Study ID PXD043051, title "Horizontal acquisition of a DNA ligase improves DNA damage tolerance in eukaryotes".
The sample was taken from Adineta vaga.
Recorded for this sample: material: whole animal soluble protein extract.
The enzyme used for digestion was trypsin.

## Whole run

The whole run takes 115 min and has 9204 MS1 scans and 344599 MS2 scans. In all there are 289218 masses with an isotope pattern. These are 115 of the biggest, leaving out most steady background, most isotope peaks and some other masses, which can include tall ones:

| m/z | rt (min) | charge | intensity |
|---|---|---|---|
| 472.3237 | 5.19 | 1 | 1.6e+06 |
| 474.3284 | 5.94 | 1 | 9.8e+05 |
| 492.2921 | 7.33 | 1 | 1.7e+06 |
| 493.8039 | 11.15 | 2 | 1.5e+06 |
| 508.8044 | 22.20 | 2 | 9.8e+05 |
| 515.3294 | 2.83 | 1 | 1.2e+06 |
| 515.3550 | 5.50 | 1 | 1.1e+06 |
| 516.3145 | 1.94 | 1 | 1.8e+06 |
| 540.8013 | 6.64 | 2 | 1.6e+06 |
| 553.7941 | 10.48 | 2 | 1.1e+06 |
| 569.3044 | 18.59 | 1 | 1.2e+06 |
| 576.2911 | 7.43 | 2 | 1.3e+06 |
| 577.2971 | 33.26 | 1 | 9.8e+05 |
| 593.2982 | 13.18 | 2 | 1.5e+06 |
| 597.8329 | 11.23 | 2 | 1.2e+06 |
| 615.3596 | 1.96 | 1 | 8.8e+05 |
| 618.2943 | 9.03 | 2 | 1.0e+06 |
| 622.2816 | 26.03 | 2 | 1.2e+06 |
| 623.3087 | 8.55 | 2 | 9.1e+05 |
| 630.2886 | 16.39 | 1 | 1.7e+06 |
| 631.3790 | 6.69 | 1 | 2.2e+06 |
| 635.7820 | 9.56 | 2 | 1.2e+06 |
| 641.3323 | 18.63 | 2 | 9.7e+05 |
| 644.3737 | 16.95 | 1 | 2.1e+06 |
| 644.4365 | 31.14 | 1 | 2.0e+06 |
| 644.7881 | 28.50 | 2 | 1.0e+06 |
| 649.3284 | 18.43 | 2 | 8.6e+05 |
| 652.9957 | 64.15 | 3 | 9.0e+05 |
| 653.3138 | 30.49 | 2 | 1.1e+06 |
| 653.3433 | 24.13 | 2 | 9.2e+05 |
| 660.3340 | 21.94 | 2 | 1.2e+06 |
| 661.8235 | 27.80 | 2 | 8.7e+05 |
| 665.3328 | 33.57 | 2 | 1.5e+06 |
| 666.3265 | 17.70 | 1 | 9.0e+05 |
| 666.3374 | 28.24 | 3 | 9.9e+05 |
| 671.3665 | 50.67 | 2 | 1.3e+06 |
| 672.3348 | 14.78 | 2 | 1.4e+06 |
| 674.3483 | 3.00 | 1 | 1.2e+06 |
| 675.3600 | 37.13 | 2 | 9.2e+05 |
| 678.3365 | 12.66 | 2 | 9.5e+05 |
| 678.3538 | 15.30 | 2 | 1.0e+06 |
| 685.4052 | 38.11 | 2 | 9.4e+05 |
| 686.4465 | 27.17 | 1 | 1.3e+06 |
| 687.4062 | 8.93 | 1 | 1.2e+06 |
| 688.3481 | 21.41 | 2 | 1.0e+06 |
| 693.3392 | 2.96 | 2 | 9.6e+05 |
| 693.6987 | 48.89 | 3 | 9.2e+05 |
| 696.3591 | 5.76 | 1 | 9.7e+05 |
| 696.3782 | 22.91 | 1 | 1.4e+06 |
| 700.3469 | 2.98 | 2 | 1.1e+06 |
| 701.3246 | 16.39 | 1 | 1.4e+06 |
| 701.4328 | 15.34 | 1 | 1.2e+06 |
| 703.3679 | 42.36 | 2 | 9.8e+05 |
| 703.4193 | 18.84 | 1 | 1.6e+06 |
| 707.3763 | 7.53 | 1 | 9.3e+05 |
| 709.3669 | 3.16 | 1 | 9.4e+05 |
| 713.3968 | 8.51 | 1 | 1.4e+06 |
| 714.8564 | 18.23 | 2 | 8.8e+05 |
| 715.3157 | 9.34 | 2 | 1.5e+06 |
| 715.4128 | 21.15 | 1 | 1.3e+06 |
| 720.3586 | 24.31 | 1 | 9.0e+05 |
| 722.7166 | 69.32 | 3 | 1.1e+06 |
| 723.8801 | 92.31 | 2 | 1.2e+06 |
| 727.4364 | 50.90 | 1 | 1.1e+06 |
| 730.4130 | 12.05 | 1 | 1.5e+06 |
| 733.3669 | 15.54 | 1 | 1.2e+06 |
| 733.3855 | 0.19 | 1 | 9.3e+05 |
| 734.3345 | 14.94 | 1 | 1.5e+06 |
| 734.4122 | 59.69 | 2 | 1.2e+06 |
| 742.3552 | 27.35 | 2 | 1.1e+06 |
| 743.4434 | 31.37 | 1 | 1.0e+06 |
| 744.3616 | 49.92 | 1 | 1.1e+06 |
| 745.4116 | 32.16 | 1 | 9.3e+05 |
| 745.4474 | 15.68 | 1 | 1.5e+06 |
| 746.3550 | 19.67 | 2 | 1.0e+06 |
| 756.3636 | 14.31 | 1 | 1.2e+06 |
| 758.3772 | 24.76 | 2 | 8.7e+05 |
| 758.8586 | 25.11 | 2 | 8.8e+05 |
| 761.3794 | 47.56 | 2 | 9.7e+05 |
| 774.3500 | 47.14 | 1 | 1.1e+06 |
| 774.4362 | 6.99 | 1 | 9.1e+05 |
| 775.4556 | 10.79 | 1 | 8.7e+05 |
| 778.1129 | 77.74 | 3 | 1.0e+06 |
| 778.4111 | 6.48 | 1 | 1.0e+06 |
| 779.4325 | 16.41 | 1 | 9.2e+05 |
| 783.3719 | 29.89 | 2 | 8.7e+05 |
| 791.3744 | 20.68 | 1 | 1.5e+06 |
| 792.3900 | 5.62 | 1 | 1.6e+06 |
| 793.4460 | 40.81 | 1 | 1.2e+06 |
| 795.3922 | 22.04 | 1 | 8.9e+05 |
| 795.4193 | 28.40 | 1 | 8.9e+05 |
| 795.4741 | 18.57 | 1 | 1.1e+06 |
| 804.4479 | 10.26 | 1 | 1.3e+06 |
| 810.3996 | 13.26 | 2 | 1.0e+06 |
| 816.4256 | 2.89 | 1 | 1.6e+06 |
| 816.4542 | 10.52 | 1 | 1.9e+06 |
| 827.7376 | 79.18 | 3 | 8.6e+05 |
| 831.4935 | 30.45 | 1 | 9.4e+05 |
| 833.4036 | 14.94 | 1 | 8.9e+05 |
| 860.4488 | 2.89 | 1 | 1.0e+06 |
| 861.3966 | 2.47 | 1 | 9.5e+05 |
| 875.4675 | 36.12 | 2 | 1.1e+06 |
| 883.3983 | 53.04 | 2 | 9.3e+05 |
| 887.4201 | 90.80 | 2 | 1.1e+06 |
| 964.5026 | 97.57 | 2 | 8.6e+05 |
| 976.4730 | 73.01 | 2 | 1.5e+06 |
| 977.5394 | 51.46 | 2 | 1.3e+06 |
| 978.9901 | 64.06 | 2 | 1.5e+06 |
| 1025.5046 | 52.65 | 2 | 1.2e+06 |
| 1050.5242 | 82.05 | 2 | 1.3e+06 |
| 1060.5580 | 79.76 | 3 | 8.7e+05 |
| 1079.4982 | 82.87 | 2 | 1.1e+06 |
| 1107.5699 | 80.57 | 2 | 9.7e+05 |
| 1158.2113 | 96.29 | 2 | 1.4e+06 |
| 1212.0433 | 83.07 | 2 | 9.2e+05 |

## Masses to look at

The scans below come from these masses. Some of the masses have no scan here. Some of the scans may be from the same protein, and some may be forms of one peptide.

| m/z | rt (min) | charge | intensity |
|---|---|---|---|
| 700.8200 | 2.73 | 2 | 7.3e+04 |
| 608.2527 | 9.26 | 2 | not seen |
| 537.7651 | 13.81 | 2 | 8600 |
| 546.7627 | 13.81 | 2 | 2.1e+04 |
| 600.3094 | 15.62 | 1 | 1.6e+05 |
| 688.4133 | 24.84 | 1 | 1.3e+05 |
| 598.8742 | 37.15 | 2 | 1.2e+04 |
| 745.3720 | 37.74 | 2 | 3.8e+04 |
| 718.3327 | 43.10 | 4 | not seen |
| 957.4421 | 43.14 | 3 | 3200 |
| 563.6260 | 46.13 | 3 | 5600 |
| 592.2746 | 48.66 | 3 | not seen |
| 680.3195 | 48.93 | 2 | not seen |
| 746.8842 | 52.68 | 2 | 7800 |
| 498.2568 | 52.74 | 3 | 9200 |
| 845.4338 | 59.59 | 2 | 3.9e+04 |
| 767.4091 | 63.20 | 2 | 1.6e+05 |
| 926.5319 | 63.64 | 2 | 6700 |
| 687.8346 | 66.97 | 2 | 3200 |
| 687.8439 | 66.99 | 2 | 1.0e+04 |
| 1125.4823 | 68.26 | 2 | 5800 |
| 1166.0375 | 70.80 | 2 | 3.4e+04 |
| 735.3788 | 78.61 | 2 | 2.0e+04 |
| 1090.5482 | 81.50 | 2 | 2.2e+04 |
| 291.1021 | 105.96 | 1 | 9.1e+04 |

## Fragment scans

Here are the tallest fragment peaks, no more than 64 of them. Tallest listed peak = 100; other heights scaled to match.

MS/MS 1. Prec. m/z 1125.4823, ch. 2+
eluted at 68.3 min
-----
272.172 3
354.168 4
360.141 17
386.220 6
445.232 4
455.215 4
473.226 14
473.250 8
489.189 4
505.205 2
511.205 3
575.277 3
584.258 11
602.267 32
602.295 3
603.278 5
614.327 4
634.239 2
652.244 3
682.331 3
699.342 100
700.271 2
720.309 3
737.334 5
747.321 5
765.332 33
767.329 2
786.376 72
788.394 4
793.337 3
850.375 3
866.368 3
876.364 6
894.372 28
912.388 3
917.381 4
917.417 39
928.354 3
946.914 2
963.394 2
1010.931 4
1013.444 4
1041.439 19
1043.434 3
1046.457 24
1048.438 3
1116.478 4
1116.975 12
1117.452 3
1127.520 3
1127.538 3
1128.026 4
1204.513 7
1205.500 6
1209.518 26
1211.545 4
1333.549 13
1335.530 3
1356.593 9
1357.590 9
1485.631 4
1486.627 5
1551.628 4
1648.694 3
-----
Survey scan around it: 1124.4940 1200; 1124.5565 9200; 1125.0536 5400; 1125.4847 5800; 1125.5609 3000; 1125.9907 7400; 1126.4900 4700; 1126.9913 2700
Proposed peptide: TED[Methyl]IEYEFYEMSPESNPR, low, 55%; else TE[Methyl]DIEYEFYEMSPESNPR, very low, 35%
Protein: LolA-like domain-containing protein (EDS130_LOCUS21644, A0A814RD74, Adineta ricciae)
Fragment matches for the leading candidate: 699.342: y6, 786.376: y7, 917.417: y8, 765.332: b6, 602.267: b5, 894.372: b7, 1209.518: y10, 1046.457: y9, 1041.439: b8, 360.141: b3, 473.226: b4, 1333.549: b10, 1116.975: parent-NH3^2+, 584.258: b5-H2O, 1357.590: y11 isotope, 1356.593: y11, 473.250: y4, 1204.513: b9, 876.364: b7-H2O, 386.220: y3, 737.334: a6, 1486.627: y12 isotope, 747.321: b6-H2O, 1116.478: parent-H2O^2+, 1013.444: a8, 455.215: b4-H2O, 445.232: a4, 1551.628: b12, 1485.631: y12, 272.172: y2, 602.295: y5, 1648.694: b13

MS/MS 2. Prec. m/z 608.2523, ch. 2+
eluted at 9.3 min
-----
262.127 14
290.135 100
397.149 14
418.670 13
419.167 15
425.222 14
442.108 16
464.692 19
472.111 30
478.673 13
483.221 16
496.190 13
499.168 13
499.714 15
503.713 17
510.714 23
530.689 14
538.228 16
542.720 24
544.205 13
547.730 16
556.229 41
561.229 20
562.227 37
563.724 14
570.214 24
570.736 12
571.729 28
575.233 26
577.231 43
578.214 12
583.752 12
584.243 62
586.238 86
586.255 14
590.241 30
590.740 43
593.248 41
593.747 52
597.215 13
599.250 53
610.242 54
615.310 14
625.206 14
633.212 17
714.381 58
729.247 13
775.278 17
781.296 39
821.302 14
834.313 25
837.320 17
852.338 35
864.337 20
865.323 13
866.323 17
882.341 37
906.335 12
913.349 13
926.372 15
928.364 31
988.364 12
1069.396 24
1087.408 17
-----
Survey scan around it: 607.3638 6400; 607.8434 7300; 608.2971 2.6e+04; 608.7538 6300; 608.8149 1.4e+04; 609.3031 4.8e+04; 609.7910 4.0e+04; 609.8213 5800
Proposed peptide: unassigned

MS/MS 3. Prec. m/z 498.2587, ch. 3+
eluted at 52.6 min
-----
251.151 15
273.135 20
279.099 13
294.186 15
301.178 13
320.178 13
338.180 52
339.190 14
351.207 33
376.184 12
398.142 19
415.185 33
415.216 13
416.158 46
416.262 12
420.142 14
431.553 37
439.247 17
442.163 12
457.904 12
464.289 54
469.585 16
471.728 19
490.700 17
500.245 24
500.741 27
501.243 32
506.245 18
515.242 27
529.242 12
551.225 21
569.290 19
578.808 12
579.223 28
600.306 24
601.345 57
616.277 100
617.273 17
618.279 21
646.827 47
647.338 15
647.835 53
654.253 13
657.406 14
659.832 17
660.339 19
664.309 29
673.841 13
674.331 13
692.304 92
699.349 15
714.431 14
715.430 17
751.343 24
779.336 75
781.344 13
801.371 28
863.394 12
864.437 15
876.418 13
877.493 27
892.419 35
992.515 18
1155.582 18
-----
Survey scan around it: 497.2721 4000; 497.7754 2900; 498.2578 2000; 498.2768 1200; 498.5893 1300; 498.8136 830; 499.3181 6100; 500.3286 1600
Proposed peptide: SLHYDYLHLGFK, very high, 99%
Protein: LolA-like domain-containing protein (EDS130_LOCUS21644, A0A814RD74, Adineta ricciae)
Fragment matches: 616.277: b5, 779.336: b6, 601.345: y5, 464.289: y4, 338.180: b3, 646.827: y10^2+, 416.158: HYD internal, 431.553: y10^3+, 892.419: b7, 351.207: y3, 501.243: b4, 579.223: HYDY internal, 515.242: b8^2+, 877.493: y7, 600.306: b10^2+, 751.343: a6, 569.290: y9-H2O^2+, 1155.582: y9, 506.245: b8-H2O^2+, 992.515: y8, 439.247: y7^2+, 251.151: LH internal, 294.186: y2, 714.431: y6, 279.099: YD internal, 673.841: b11^2+, 301.178: y5^2+, 529.242: LHYD internal, 442.163: YDY internal

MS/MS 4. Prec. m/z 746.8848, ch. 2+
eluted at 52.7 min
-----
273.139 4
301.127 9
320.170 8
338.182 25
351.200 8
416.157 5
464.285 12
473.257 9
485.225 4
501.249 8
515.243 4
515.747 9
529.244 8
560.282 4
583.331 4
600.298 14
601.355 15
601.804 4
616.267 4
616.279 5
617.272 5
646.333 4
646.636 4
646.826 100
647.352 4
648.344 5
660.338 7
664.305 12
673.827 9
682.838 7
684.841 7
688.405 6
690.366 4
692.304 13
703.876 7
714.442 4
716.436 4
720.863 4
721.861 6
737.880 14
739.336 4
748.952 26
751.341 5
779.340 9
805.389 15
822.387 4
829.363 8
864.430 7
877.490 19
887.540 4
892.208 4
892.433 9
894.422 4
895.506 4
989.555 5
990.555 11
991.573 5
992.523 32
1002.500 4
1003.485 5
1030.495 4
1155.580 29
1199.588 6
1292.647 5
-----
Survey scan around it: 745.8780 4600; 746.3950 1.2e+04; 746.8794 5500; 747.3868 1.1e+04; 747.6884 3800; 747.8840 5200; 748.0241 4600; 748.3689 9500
The same neutral mass as scan 3, in a different charge state and at about the same time. Shared peaks include that scan's y3, y4, y5, y6, y7, y8, y9 and y10^2+.
Proposed peptide: SLHYDYLHLGFK, very high, 99%
Protein: LolA-like domain-containing protein (EDS130_LOCUS21644, A0A814RD74, Adineta ricciae)
Fragment matches: 646.826: y10^2+, 992.523: y8, 1155.580: y9, 338.182: b3, 877.490: y7, 601.355: y5, 600.298: b10^2+, 737.880: parent-H2O^2+, 464.285: y4, 673.827: b11^2+, 892.433: b7, 779.340: b6, 529.244: LHYD internal, 320.170: b3-H2O, 501.249: b4, 351.200: y3, 864.430: a7, 1199.588: b10, 416.157: HYD internal, 1292.647: y10, 751.341: a6, 616.267: b5, 515.243: b8^2+, 714.442: y6

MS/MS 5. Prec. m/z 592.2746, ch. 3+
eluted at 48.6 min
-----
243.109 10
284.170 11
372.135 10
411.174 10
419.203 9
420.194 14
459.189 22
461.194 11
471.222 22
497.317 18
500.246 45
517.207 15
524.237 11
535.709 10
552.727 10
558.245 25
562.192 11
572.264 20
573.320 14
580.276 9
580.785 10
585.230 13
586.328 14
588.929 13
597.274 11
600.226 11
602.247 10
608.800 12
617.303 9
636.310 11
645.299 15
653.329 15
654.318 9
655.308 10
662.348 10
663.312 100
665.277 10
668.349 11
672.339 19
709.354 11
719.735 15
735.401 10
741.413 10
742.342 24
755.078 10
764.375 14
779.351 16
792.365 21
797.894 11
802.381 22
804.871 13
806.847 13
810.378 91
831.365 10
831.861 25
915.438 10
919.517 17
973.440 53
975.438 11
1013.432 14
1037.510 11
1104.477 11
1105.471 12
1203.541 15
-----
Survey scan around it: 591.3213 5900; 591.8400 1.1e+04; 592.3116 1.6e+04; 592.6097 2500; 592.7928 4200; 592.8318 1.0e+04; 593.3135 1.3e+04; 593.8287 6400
Proposed peptide: LSQNEVMYFYSEHK, very high, 99%
Protein: DM10 domain-containing protein (XAT740_LOCUS12439, A0A814FQL9, Adineta ricciae)
Fragment matches: 663.312: y5, 810.378: y6, 973.440: y7, 500.246: y4, 802.381: b7, 471.222: QNEV internal, 792.365: y6-H2O, 572.264: b5, 779.351: y12-NH3^2+, 517.207: YSEH internal, 645.299: y5-H2O, 653.329: b6-H2O, 1203.541: y9, 1105.471: y8 isotope, 1104.477: y8, 284.170: y2, 243.109: QN internal, 831.365: y13^2+, 654.318: b6-NH3

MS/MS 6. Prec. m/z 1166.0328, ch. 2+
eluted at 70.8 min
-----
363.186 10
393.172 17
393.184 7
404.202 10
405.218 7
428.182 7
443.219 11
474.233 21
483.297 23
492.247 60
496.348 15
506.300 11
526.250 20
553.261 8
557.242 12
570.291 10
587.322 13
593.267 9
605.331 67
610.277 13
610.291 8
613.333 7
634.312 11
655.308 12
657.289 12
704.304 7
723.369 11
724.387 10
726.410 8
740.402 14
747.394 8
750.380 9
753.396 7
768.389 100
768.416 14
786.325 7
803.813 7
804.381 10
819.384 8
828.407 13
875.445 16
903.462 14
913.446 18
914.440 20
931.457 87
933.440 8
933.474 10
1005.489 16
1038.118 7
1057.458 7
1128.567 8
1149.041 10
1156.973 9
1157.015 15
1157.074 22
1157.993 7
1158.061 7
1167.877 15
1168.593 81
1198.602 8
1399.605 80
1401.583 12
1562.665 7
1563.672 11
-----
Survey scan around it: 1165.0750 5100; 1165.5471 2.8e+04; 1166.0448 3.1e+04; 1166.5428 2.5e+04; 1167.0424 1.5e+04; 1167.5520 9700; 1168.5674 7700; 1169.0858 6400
Proposed peptide: TYQVLFYP[Oxidation]SDNSIEMYDTK at M+1, low, 50%
Protein: DM10 domain-containing protein (XAT740_LOCUS12439, A0A814FQL9, Adineta ricciae), if the peptide is right
Fragment matches: 605.331: b5, 492.247: b4, 474.233: b4-H2O, 526.250: y4, 393.172: b3, 1157.015: parent-NH3^2+, 587.322: b5-H2O, 657.289: y5, 363.186: y3, 786.325: y6

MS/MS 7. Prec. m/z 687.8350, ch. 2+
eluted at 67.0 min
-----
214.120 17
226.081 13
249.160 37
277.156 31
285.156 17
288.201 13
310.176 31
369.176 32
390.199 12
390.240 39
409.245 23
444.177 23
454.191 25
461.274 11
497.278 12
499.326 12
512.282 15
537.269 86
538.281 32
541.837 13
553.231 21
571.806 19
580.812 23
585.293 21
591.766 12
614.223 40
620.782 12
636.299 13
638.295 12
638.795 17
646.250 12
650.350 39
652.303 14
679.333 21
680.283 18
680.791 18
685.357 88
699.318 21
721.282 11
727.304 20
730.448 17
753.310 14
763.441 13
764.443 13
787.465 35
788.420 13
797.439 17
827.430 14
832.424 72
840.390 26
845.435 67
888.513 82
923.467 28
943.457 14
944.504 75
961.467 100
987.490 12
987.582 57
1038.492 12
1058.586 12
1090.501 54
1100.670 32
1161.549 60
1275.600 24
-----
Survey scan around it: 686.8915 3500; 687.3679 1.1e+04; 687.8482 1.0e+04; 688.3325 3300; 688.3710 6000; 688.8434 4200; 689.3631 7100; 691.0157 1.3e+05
Proposed peptide: VNAEEFFEVYK, very high, 99%
Protein: DM10 domain-containing protein (XAT740_LOCUS12439, A0A814FQL9, Adineta ricciae)
Fragment matches: 961.467: y7, 685.357: y5, 832.424: y6, 1161.549: y9, 1090.501: y8, 538.281: y4, 310.176: y2, 1275.600: y10, 409.245: y3, 553.231: EEFF internal, 638.795: y10^2+ isotope, 285.156: b3, 214.120: b2, 943.457: y7-H2O, 638.295: y10^2+

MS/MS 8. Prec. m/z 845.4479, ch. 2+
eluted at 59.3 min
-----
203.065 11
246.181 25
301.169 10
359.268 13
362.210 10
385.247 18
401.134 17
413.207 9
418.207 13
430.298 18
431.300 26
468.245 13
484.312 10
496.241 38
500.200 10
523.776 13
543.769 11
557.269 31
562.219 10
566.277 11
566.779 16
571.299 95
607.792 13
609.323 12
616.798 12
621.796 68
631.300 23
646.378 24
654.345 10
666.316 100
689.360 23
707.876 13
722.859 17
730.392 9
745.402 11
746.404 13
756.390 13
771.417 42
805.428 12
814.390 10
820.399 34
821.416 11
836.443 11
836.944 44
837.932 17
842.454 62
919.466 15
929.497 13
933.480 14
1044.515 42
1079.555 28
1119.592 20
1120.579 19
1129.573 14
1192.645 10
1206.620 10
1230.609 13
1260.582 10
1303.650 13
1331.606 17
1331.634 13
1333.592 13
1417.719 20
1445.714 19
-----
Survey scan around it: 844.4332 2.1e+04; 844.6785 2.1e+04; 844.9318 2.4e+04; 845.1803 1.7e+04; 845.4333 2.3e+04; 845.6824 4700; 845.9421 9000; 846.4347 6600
Proposed peptide: RWLDTVASDSEAIVK, very high, 99%
Protein: Uncharacterized protein (EDS130_LOCUS13370, A0A815ECD1, Adineta ricciae)
Fragment matches: 666.316: b12^2+, 571.299: b4, 621.796: b11-H2O^2+, 842.454: b7, 1044.515: b9, 771.417: b6, 557.269: b10-H2O^2+, 246.181: y2, 646.378: y6, 1119.592: y11, 722.859: b13^2+, 919.466: y9, 359.268: y3, 1331.634: b12, 566.277: b10^2+, 203.065: SD internal, 836.443: parent-H2O^2+, 1260.582: b11

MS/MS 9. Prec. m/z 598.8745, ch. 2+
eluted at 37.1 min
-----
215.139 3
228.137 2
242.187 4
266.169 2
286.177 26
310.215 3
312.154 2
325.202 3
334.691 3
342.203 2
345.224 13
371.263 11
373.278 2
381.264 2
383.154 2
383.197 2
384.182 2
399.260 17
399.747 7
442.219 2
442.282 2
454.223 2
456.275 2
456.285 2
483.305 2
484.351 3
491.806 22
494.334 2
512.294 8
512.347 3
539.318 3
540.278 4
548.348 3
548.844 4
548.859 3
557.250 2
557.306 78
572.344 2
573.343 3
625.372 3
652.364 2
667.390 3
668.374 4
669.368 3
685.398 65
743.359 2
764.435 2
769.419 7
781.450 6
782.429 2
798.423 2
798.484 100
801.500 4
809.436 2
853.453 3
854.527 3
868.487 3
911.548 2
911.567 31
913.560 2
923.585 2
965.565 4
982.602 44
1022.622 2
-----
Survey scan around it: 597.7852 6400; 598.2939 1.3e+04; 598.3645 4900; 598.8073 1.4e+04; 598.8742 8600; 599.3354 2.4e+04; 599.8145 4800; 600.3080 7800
Proposed peptide: TLAIIKPDAVR, very high, 99%
Protein: a variant or close relative of DM10 domain-containing protein (XAT740_LOCUS12439, A0A814FQL9, Adineta ricciae)
Fragment matches: 798.484: y7, 557.306: y5, 685.398: y6, 982.602: y9, 911.567: y8, 286.177: b3, 491.806: y9^2+, 399.260: b4, 345.224: y3, 371.263: a4, 399.747: y7^2+, 781.450: y7-NH3, 540.278: y5-NH3, 242.187: IK internal, 668.374: y6-NH3, 484.351: a5, 667.390: y6-H2O, 548.348: y10^2+, 215.139: b2, 512.347: b5, 334.691: y6-NH3^2+, 1022.622: b10, 456.285: y8^2+, 494.334: b5-H2O

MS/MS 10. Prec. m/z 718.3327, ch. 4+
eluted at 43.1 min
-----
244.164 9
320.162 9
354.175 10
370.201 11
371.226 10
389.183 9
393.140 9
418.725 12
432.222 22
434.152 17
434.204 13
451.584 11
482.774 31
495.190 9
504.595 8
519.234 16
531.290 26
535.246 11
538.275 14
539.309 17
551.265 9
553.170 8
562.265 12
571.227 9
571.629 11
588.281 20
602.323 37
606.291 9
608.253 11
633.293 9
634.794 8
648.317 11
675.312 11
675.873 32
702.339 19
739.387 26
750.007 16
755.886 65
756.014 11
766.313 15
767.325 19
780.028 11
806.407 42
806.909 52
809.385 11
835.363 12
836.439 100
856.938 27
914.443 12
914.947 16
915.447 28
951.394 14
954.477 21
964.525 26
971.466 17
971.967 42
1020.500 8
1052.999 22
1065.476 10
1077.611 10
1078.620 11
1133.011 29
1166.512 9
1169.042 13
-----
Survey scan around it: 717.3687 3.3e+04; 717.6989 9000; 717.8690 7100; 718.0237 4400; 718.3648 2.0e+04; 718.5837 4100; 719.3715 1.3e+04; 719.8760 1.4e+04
Proposed peptide: YGVNTAC[Carbamidomethyl]YNDTTC[Carbamidomethyl]C[Carbamidomethyl]IIKPHAVAEGR, very high, 99%
Protein: DM10 domain-containing protein (XAT740_LOCUS12439, A0A814FQL9, Adineta ricciae)
Fragment matches: 836.439: y8, 755.886: y13^2+, 806.909: y14^2+ isotope, 806.407: y14^2+, 602.323: y6, 675.873: y12^2+, 482.774: y9^2+, 1133.011: y19^2+, 915.447: y16^2+ 2nd isotope, 856.938: y15^2+, 739.387: y7, 531.290: y5, 964.525: y9, 432.222: y4, 1052.999: y18^2+, 588.281: b6-H2O, 702.339: y18^3+, 971.466: y17^2+, 539.309: y10^2+, 434.152: C[Carbamidomethyl]C[Carbamidomethyl]I internal, 914.947: y16^2+ isotope, 766.313: b7, 434.204: b4, 418.725: y8^2+, 914.443: y16^2+, 1078.620: y10 isotope, 370.201: y7^2+, 571.629: y15^3+, 535.246: b5, 1077.611: y10, 320.162: b3, 606.291: b6, 393.140: YND internal, 553.170: C[Carbamidomethyl]YND internal

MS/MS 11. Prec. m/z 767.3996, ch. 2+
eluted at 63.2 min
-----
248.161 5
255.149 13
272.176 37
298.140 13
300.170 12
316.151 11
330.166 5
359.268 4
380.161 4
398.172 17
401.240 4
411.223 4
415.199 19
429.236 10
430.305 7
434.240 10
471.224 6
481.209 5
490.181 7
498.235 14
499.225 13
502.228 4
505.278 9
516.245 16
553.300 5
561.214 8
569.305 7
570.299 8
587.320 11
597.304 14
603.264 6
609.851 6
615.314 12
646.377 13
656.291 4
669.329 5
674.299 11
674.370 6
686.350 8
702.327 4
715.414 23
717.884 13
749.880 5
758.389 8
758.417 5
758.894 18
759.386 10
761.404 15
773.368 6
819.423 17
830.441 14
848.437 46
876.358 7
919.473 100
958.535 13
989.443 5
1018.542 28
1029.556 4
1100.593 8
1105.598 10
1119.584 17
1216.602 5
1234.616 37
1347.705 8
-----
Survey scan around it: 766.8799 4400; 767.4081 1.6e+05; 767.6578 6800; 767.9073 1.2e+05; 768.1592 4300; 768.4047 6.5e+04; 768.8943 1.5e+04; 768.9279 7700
Against scan 8, this peptide measures about 156.10 Da lighter. The peaks in common include scan 8's y3, y6, y9 and y11. Moved by the same mass: that scan's b4 to 415.199 (b3 here), b6 to 615.314 (b5 here), b7 to 686.350 (b6 here).
Proposed peptide: WLDTVASDSEAIVK, very high, 99%
Protein: Uncharacterized protein (EDS130_LOCUS13370, A0A815ECD1, Adineta ricciae)
Fragment matches: 919.473: y9, 848.437: y8, 1234.616: y12, 272.176: a2, 1018.542: y10, 415.199: b3, 1119.584: y11, 516.245: b4, 761.404: y7, 498.235: b4-H2O, 597.304: b5-H2O, 646.377: y6, 300.170: b2, 615.314: b5, 587.320: a5, 758.389: parent-H2O^2+, 686.350: b6, 1347.705: y13, 430.305: y4, 330.166: LDT internal, 1216.602: y12-H2O, 359.268: y3
Apparently also in the isolation window: VSELFKDPIAWTK [z=2] - 248.161: y2, 316.151: b3, 429.236: b4, 434.240: y3, 505.278: y4, 715.414: y6, 819.423: b7, 830.441: y7, 958.535: y8, 1029.556: b9, 1100.593: b10, 1105.598: y9

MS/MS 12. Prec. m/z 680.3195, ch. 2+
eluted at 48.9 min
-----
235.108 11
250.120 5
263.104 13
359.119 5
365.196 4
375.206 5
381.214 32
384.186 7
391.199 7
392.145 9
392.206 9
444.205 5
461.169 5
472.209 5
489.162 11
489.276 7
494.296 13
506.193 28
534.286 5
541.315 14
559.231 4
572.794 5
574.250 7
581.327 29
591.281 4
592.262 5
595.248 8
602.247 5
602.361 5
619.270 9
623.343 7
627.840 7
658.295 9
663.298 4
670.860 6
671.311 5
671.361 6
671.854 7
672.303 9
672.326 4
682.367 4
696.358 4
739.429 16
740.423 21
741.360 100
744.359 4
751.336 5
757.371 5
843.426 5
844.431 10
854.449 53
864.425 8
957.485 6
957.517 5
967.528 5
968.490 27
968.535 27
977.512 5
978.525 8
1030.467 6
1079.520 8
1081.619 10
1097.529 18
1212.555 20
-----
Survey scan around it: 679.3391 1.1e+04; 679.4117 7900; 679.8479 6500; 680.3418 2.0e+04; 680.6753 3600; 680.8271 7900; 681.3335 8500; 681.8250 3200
Proposed peptide: FDENIC[Carbamidomethyl]SIYAK, very high, 99%
Protein: SGNH hydrolase-type esterase domain-containing protein (XAT740_LOCUS24931, A0A814Y7H4, Adineta ricciae)
Fragment matches: 741.360: y6, 854.449: y7, 381.214: y3, 581.327: y5, 506.193: b4, 968.490: y8, 1212.555: y10, 1097.529: y9, 494.296: y4, 263.104: b2, 235.108: a2, 489.162: b4-NH3, 392.145: b3, 619.270: b5, 1079.520: y9-H2O, 671.311: parent-H2O^2+, 602.247: b5-NH3, 359.119: DEN internal, 591.281: a5

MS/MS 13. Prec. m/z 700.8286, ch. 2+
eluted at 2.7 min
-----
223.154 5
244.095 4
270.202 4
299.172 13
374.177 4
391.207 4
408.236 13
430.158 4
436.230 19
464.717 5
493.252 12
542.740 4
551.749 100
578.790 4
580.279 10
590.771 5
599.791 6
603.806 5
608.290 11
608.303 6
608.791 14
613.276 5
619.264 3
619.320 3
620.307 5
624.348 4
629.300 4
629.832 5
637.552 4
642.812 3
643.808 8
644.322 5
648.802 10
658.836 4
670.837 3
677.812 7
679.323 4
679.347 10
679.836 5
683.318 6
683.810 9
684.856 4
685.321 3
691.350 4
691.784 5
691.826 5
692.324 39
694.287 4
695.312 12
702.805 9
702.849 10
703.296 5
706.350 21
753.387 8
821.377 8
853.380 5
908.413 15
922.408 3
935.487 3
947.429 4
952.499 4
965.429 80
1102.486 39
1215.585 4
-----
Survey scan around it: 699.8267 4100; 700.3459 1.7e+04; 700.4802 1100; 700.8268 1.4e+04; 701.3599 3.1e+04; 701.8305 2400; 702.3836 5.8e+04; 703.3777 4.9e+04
Proposed peptide: NALHGSDSASSAQR, very high, 99%
Protein: DM10 domain-containing protein (XAT740_LOCUS12439, A0A814FQL9, Adineta ricciae)
Fragment matches: 551.749: y11^2+, 965.429: y10, 692.324: parent-NH3^2+, 1102.486: y11, 706.350: y7, 436.230: b4, 908.413: y9, 608.791: y12^2+ isotope, 299.172: b3, 408.236: a4, 493.252: b5, 695.312: b7, 608.290: y12^2+, 580.279: b6, 821.377: y8, 643.808: y13^2+, 691.826: parent-H2O^2+, 853.380: b9, 1215.585: y12, 542.740: y11-H2O^2+, 947.429: y10-H2O, 619.320: y6, 922.408: b10-H2O

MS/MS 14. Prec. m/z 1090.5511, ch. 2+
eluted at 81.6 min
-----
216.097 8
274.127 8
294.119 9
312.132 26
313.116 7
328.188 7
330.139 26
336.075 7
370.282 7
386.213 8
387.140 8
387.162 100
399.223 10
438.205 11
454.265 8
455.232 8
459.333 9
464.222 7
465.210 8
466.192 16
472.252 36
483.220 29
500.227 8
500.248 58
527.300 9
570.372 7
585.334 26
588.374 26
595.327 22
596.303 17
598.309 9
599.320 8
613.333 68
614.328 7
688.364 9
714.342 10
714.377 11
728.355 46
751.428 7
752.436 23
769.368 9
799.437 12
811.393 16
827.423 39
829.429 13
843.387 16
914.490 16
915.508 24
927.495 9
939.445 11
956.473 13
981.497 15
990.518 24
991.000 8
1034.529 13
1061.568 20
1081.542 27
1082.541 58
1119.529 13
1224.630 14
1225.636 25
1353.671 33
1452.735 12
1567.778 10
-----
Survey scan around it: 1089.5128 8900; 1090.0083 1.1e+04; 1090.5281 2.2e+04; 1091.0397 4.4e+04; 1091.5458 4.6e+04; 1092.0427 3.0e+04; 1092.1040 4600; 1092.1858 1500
Proposed peptide: NSQGIIDVEYFYYEALKK, very high, 99%
Protein: LolA-like domain-containing protein (EDS130_LOCUS21644, A0A814RD74, Adineta ricciae)
Fragment matches: 387.162: b4, 613.333: b6, 500.248: b5, 728.355: b7, 827.423: b8, 472.252: a5, 1353.671: y10, 483.220: b5-NH3, 1081.542: parent-H2O^2+, 588.374: y5, 585.334: a6, 312.132: b3-H2O, 330.139: b3, 595.327: b6-H2O, 1061.568: y8, 596.303: b6-NH3, 914.490: y7, 981.497: y16-NH3^2+, 1224.630: y9, 1119.529: b10, 956.473: b9, 1452.735: y11, 939.445: b9-NH3, 1567.778: y12, 399.223: GIID internal, 459.333: y4, 216.097: SQ internal, 751.428: y6, 570.372: y5-H2O, 328.188: IDV internal, 313.116: b3-NH3, 370.282: y3-H2O

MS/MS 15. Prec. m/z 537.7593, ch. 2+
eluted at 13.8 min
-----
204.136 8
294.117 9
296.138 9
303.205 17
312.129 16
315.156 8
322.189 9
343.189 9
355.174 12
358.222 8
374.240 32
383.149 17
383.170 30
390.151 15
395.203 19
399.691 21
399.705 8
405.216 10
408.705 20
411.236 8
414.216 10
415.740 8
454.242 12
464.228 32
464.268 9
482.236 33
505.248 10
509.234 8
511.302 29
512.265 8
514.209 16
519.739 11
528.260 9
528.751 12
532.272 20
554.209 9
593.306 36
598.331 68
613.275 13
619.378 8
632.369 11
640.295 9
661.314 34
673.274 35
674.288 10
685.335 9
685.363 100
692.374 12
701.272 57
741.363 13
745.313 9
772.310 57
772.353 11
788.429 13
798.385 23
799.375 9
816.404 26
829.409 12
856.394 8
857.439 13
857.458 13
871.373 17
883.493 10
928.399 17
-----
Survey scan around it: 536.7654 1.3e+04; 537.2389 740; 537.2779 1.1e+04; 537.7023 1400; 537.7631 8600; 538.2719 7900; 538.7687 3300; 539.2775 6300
Proposed peptide: [Glu->pyro-Glu]-EFMSSHAVGK, high, 90%
Protein: LolA-like domain-containing protein (EDS130_LOCUS21644, A0A814RD74, Adineta ricciae)
Fragment matches: 685.363: y7, 598.331: y6, 701.272: b6, 772.310: b7, 673.274: a6, 482.236: y9^2+, 374.240: y4, 383.170: SSHA internal, 511.302: y5, 816.404: y8, 798.385: y8-H2O, 408.705: y8^2+, 395.203: SHAV internal, 303.205: y3, 871.373: b8, 928.399: b9, 312.129: SSH internal, 390.151: b3, 528.751: parent-H2O^2+, 296.138: SHA internal, 799.375: y8-NH3, 343.189: y7^2+, 204.136: y2, 399.705: y8-H2O^2+

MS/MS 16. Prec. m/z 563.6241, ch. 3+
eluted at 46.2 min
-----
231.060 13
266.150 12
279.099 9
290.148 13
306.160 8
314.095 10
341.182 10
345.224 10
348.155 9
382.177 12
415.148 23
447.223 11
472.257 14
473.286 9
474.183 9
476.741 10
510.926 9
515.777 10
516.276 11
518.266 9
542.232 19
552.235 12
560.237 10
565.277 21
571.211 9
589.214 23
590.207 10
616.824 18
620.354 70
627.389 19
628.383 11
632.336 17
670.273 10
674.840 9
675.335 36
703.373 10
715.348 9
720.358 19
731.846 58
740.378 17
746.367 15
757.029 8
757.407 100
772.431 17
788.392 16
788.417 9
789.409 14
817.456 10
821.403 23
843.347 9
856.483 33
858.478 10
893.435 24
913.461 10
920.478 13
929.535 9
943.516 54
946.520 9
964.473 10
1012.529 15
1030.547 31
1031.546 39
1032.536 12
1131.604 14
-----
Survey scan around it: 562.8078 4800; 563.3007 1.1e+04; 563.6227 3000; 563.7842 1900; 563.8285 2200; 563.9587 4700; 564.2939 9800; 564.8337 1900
Proposed peptide: not identified

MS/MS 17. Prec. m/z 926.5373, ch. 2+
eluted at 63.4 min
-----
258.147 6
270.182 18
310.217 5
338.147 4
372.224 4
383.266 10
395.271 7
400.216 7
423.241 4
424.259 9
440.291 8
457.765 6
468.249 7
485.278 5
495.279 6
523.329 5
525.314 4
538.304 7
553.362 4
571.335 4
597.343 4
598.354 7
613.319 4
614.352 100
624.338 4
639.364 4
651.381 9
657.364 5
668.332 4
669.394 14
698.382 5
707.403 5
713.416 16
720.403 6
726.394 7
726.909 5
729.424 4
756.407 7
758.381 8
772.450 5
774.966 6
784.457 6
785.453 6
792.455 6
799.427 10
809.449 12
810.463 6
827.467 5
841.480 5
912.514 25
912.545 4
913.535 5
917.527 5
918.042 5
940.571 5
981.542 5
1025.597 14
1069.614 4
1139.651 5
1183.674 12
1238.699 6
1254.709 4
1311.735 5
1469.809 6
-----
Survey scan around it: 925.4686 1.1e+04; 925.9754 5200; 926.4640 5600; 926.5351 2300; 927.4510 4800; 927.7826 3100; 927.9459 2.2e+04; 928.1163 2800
Proposed peptide: VAVIGTGASAIQAVPELQK, low, 50%; else VAVIGTGASAIQAVPEIQK, low, 50%
Protein: Flavin-containing monooxygenase (OKA104_LOCUS18767, A0A814W563, Adineta steineri)
Fragment matches for the leading candidate: 614.352: y5, 912.514: y8, 270.182: b3, 713.416: y6, 669.394: b8, 1025.597: y9, 1183.674: y11, 809.449: b10-H2O, 383.266: b4, 651.381: b8-H2O, 440.291: b5, 726.394: y15-H2O^2+, 468.249: PELQ internal, 598.354: b7, 1469.809: y15, 1238.699: b14, 784.457: y7, 258.147: y2-NH3, 698.382: y14-NH3^2+, 827.467: b10, 1139.651: b13, 841.480: y17^2+, 523.329: b6-H2O, 917.527: parent-H2O^2+, 1311.735: y13, 1254.709: y12

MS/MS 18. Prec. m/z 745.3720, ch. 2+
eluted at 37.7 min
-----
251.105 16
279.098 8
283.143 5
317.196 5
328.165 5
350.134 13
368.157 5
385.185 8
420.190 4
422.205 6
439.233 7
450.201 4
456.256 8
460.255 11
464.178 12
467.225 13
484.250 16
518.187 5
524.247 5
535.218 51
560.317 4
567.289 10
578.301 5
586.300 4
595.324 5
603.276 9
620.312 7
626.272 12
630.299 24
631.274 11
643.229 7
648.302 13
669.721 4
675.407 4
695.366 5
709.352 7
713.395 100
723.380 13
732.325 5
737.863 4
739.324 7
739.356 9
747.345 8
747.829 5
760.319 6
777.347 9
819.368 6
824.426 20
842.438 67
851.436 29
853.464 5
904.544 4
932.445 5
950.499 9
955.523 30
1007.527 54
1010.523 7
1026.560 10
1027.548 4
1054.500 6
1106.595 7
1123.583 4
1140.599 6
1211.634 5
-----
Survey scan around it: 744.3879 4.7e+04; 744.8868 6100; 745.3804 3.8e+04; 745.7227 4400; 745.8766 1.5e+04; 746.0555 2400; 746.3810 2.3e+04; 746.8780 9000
Proposed peptide: DYANAIEPGVQGGAK, very high, 99%
Protein: SGNH hydrolase-type esterase domain-containing protein (XAT740_LOCUS24931, A0A814Y7H4, Adineta ricciae)
Fragment matches: 713.395: y8, 842.438: y9, 535.218: b5, 955.523: y10, 630.299: b6-H2O, 824.426: y9-H2O, 251.105: a2, 648.302: b6, 350.134: b3, 464.178: b4, 460.255: y5, 631.274: b6-NH3, 1026.560: y11, 777.347: b7, 279.098: b2, 439.233: PGVQG internal, 1140.599: y12, 760.319: b7-NH3, 1211.634: y13, 518.187: b5-NH3, 420.190: YANA internal, 1123.583: y12-NH3

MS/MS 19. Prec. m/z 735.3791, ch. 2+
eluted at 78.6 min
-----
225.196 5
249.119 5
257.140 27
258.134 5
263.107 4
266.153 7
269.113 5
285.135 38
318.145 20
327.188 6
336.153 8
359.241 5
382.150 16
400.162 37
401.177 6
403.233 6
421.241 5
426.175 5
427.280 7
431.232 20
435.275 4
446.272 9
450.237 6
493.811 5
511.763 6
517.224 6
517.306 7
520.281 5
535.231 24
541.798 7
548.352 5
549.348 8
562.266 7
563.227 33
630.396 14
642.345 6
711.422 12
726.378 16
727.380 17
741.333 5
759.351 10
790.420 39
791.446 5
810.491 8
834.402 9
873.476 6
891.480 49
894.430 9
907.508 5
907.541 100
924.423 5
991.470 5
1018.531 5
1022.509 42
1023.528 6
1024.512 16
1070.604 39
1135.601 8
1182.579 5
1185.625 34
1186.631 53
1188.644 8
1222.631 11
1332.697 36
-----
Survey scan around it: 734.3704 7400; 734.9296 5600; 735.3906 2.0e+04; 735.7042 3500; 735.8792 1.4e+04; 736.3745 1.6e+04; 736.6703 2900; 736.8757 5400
Proposed peptide: HFDYPVYLFLR, very high, 99%
Protein: LolA-like domain-containing protein (EDS130_LOCUS21644, A0A814RD74, Adineta ricciae)
Fragment matches: 907.541: y7, 1070.604: y8, 285.135: b2, 400.162: b3, 1332.697: y10, 1185.625: y9, 563.227: b4, 257.140: a2, 535.231: a4, 726.378: parent-H2O^2+, 382.150: b3-H2O, 711.422: y5, 759.351: b6, 810.491: y6, 741.333: b6-H2O, 1182.579: b9, 548.352: y4, 435.275: y3

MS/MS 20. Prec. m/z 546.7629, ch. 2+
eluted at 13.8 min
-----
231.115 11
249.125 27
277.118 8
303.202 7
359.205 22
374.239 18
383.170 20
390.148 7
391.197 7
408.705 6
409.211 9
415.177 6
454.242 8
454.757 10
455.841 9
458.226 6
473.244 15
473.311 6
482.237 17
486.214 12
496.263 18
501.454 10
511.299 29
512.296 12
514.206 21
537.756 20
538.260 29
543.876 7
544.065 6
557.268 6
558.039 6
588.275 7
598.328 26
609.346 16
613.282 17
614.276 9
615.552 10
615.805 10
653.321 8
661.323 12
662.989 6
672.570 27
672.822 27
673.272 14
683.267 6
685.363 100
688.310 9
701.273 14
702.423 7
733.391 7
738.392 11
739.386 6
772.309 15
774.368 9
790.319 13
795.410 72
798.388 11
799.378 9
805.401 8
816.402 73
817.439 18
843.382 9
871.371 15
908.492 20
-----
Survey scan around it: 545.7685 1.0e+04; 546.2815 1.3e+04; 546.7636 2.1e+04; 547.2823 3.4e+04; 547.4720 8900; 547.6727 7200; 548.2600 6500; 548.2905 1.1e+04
Compared with scan 15, this peptide measures about 18.01 Da heavier. The peaks in common include scan 15's y3, y4, y5, y6, y7, y8, y8^2+ and y9^2+. Shifted by that mass: that scan's b7 to 790.319.
Proposed peptide: EFMSSHAVGK, very high, 99%
Protein: LolA-like domain-containing protein (EDS130_LOCUS21644, A0A814RD74, Adineta ricciae)
Fragment matches: 685.363: y7, 816.402: y8, 511.299: y5, 249.125: a2, 598.328: y6, 537.756: parent-H2O^2+, 383.170: SSHA internal, 374.239: y4, 482.237: y9^2+, 772.309: b7-H2O, 871.371: b8-H2O, 701.273: b6-H2O, 790.319: b7, 798.388: y8-H2O, 799.378: y8-NH3, 277.118: b2, 390.148: b3-H2O, 303.202: y3, 408.705: y8^2+

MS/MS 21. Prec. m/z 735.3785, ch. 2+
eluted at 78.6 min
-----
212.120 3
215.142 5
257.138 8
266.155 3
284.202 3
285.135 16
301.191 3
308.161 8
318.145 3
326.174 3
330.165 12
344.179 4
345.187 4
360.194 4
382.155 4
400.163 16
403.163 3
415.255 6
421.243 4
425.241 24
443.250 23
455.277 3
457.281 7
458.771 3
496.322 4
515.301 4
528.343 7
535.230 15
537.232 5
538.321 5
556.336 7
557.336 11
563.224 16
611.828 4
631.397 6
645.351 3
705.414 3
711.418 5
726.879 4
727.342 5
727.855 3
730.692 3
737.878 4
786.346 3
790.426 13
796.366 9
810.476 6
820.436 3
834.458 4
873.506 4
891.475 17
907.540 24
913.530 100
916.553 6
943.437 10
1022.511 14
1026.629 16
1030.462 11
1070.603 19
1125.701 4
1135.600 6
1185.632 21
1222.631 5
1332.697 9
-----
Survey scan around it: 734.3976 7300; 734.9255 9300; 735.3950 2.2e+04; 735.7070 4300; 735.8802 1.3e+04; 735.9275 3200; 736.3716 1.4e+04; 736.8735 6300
Same precursor as scan 19 and at about the same time. The peaks in common include that scan's b2, b3, b4, y5, y7, y8, y9 and y10.
Proposed peptide: HFDYPVYLFLR, very high, 99%
Protein: LolA-like domain-containing protein (EDS130_LOCUS21644, A0A814RD74, Adineta ricciae)
Fragment matches: 907.540: y7, 1185.632: y9, 1070.603: y8, 400.163: b3, 563.224: b4, 285.135: b2, 535.230: a4, 1332.697: y10, 257.138: a2, 711.418: y5, 382.155: b3-H2O, 360.194: YPV internal

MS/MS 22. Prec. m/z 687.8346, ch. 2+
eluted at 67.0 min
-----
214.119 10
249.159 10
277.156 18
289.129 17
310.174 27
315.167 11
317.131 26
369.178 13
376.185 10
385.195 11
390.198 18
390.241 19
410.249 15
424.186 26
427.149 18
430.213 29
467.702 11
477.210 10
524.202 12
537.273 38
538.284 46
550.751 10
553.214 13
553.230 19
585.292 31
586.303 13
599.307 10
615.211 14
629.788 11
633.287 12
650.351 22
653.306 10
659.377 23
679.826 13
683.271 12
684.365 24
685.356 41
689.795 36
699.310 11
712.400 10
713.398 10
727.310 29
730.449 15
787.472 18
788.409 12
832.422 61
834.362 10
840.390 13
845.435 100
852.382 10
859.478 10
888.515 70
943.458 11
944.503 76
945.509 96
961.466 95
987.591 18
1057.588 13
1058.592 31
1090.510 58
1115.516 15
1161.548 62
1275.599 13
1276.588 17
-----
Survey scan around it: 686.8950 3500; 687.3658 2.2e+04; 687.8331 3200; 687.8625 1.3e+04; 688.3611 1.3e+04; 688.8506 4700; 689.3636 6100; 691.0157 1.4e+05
Same precursor as scan 7 and at about the same time. Shared peaks include that scan's y2, y4, y5, y6, y7, y8, y9 and y10.
Proposed peptide: VNAEEFFEVYK, very high, 99%
Protein: DM10 domain-containing protein (XAT740_LOCUS12439, A0A814FQL9, Adineta ricciae)
Fragment matches: 961.466: y7, 1161.548: y9, 832.422: y6, 1090.510: y8, 538.284: y4, 685.356: y5, 310.174: y2, 424.186: EFF internal, 553.230: EEFF internal, 1275.599: y10, 629.788: y10-NH3^2+, 943.458: y7-H2O, 214.119: b2, 376.185: FEV internal

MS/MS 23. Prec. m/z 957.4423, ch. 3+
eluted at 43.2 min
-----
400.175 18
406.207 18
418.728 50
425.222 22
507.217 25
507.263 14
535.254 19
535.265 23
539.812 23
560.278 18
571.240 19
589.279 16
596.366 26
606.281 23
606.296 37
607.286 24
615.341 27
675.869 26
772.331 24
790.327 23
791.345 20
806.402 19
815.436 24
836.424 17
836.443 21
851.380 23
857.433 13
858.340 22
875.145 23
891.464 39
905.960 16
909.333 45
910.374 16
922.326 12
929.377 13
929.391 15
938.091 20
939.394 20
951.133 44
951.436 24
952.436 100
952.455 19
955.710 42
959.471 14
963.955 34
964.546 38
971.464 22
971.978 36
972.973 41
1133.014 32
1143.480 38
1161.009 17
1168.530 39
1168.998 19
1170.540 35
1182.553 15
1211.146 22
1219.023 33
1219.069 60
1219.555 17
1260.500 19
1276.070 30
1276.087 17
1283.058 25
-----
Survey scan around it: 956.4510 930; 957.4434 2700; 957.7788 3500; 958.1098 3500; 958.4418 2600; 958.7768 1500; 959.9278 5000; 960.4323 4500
Same neutral mass as scan 10, in a different charge state and at about the same time. Shared peaks include scan 10's b6, y8, y8^2+, y9, y12^2+, y14^2+, y17^2+ and y19^2+.
Proposed peptide: YGVNTAC[Carbamidomethyl]YNDTTC[Carbamidomethyl]C[Carbamidomethyl]IIKPHAVAEGR, high, 90%
Protein: DM10 domain-containing protein (XAT740_LOCUS12439, A0A814FQL9, Adineta ricciae)
Fragment matches: 1219.069: y21^2+, 418.728: y8^2+, 1168.530: y20^2+, 964.546: y9, 1133.014: y19^2+, 1276.070: y22^2+, 675.869: y12^2+, 951.436: parent-H2O^3+, 606.281: b6, 971.464: y17^2+, 836.443: y8, 535.254: b5, 806.402: y14^2+, 929.377: b8

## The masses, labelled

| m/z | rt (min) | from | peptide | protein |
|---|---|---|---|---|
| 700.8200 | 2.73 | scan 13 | NALHGSDSASSAQR | DM10 domain-containing protein (A0A814FQL9) |
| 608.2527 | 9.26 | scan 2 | unlabelled | - |
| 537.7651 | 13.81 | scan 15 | [Glu->pyro-Glu]-EFMSSHAVGK | LolA-like domain-containing protein (A0A814RD74) |
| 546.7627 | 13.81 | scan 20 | EFMSSHAVGK | LolA-like domain-containing protein (A0A814RD74) |
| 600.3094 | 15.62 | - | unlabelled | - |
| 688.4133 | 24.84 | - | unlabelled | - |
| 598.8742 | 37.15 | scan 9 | TLAIIKPDAVR | a variant or close relative of DM10 domain-containing protein (A0A814FQL9) |
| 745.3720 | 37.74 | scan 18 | DYANAIEPGVQGGAK | SGNH hydrolase-type esterase domain-containing protein (A0A814Y7H4) |
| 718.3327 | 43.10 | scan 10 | YGVNTAC[Carbamidomethyl]YNDTTC[Carbamidomethyl]C[Carbamidomethyl]IIKPHAVAEGR | DM10 domain-containing protein (A0A814FQL9) |
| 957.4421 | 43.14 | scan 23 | YGVNTAC[Carbamidomethyl]YNDTTC[Carbamidomethyl]C[Carbamidomethyl]IIKPHAVAEGR | DM10 domain-containing protein (A0A814FQL9) |
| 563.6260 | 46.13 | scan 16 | unlabelled | - |
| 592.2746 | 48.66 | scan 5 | LSQNEVMYFYSEHK | DM10 domain-containing protein (A0A814FQL9) |
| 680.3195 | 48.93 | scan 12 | FDENIC[Carbamidomethyl]SIYAK | SGNH hydrolase-type esterase domain-containing protein (A0A814Y7H4) |
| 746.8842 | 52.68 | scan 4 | SLHYDYLHLGFK | LolA-like domain-containing protein (A0A814RD74) |
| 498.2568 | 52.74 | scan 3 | SLHYDYLHLGFK | LolA-like domain-containing protein (A0A814RD74) |
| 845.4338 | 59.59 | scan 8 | RWLDTVASDSEAIVK | Uncharacterized protein (A0A815ECD1) |
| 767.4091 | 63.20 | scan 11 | WLDTVASDSEAIVK | Uncharacterized protein (A0A815ECD1) |
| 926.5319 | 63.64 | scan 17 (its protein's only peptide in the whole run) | VAVIGTGASAIQAVPELQK (I or L uncertain) | Flavin-containing monooxygenase (A0A814W563) (rests on one peptide) |
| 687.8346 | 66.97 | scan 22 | VNAEEFFEVYK | DM10 domain-containing protein (A0A814FQL9) |
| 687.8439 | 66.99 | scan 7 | VNAEEFFEVYK | DM10 domain-containing protein (A0A814FQL9) |
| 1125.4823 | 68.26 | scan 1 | TED[Methyl]IEYEFYEMSPESNPR (site uncertain) | LolA-like domain-containing protein (A0A814RD74) |
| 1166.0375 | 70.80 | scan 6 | TYQVLFYP[Oxidation]SDNSIEMYDTK at M+1 (uncertain) | DM10 domain-containing protein (A0A814FQL9), if the peptide is right |
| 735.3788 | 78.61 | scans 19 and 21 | HFDYPVYLFLR | LolA-like domain-containing protein (A0A814RD74) |
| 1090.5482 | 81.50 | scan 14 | NSQGIIDVEYFYYEALKK | LolA-like domain-containing protein (A0A814RD74) |
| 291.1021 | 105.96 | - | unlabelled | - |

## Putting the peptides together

- Scans 1, 3, 4, 14, 15, 19, 20 and 21: 5 peptides of LolA-like domain-containing protein (EDS130_LOCUS21644, A0A814RD74, Adineta ricciae). These scans cover residues 98-115, 462-472, 489-506, 516-527 and 649-658 of its 743 residues.
- Scans 5, 7, 9, 10, 13, 22 and 23: 5 peptides of DM10 domain-containing protein (XAT740_LOCUS12439, A0A814FQL9, Adineta ricciae) or of its close relatives. Scan 6 may belong here too.
- Scans 8 and 11: 2 peptides of Uncharacterized protein (EDS130_LOCUS13370, A0A815ECD1, Adineta ricciae). These scans cover residues 56-70 of its 139 residues.
- Scans 12 and 18: 2 peptides of SGNH hydrolase-type esterase domain-containing protein (XAT740_LOCUS24931, A0A814Y7H4, Adineta ricciae). These scans cover residues 174-188 and 202-212 of its 215 residues.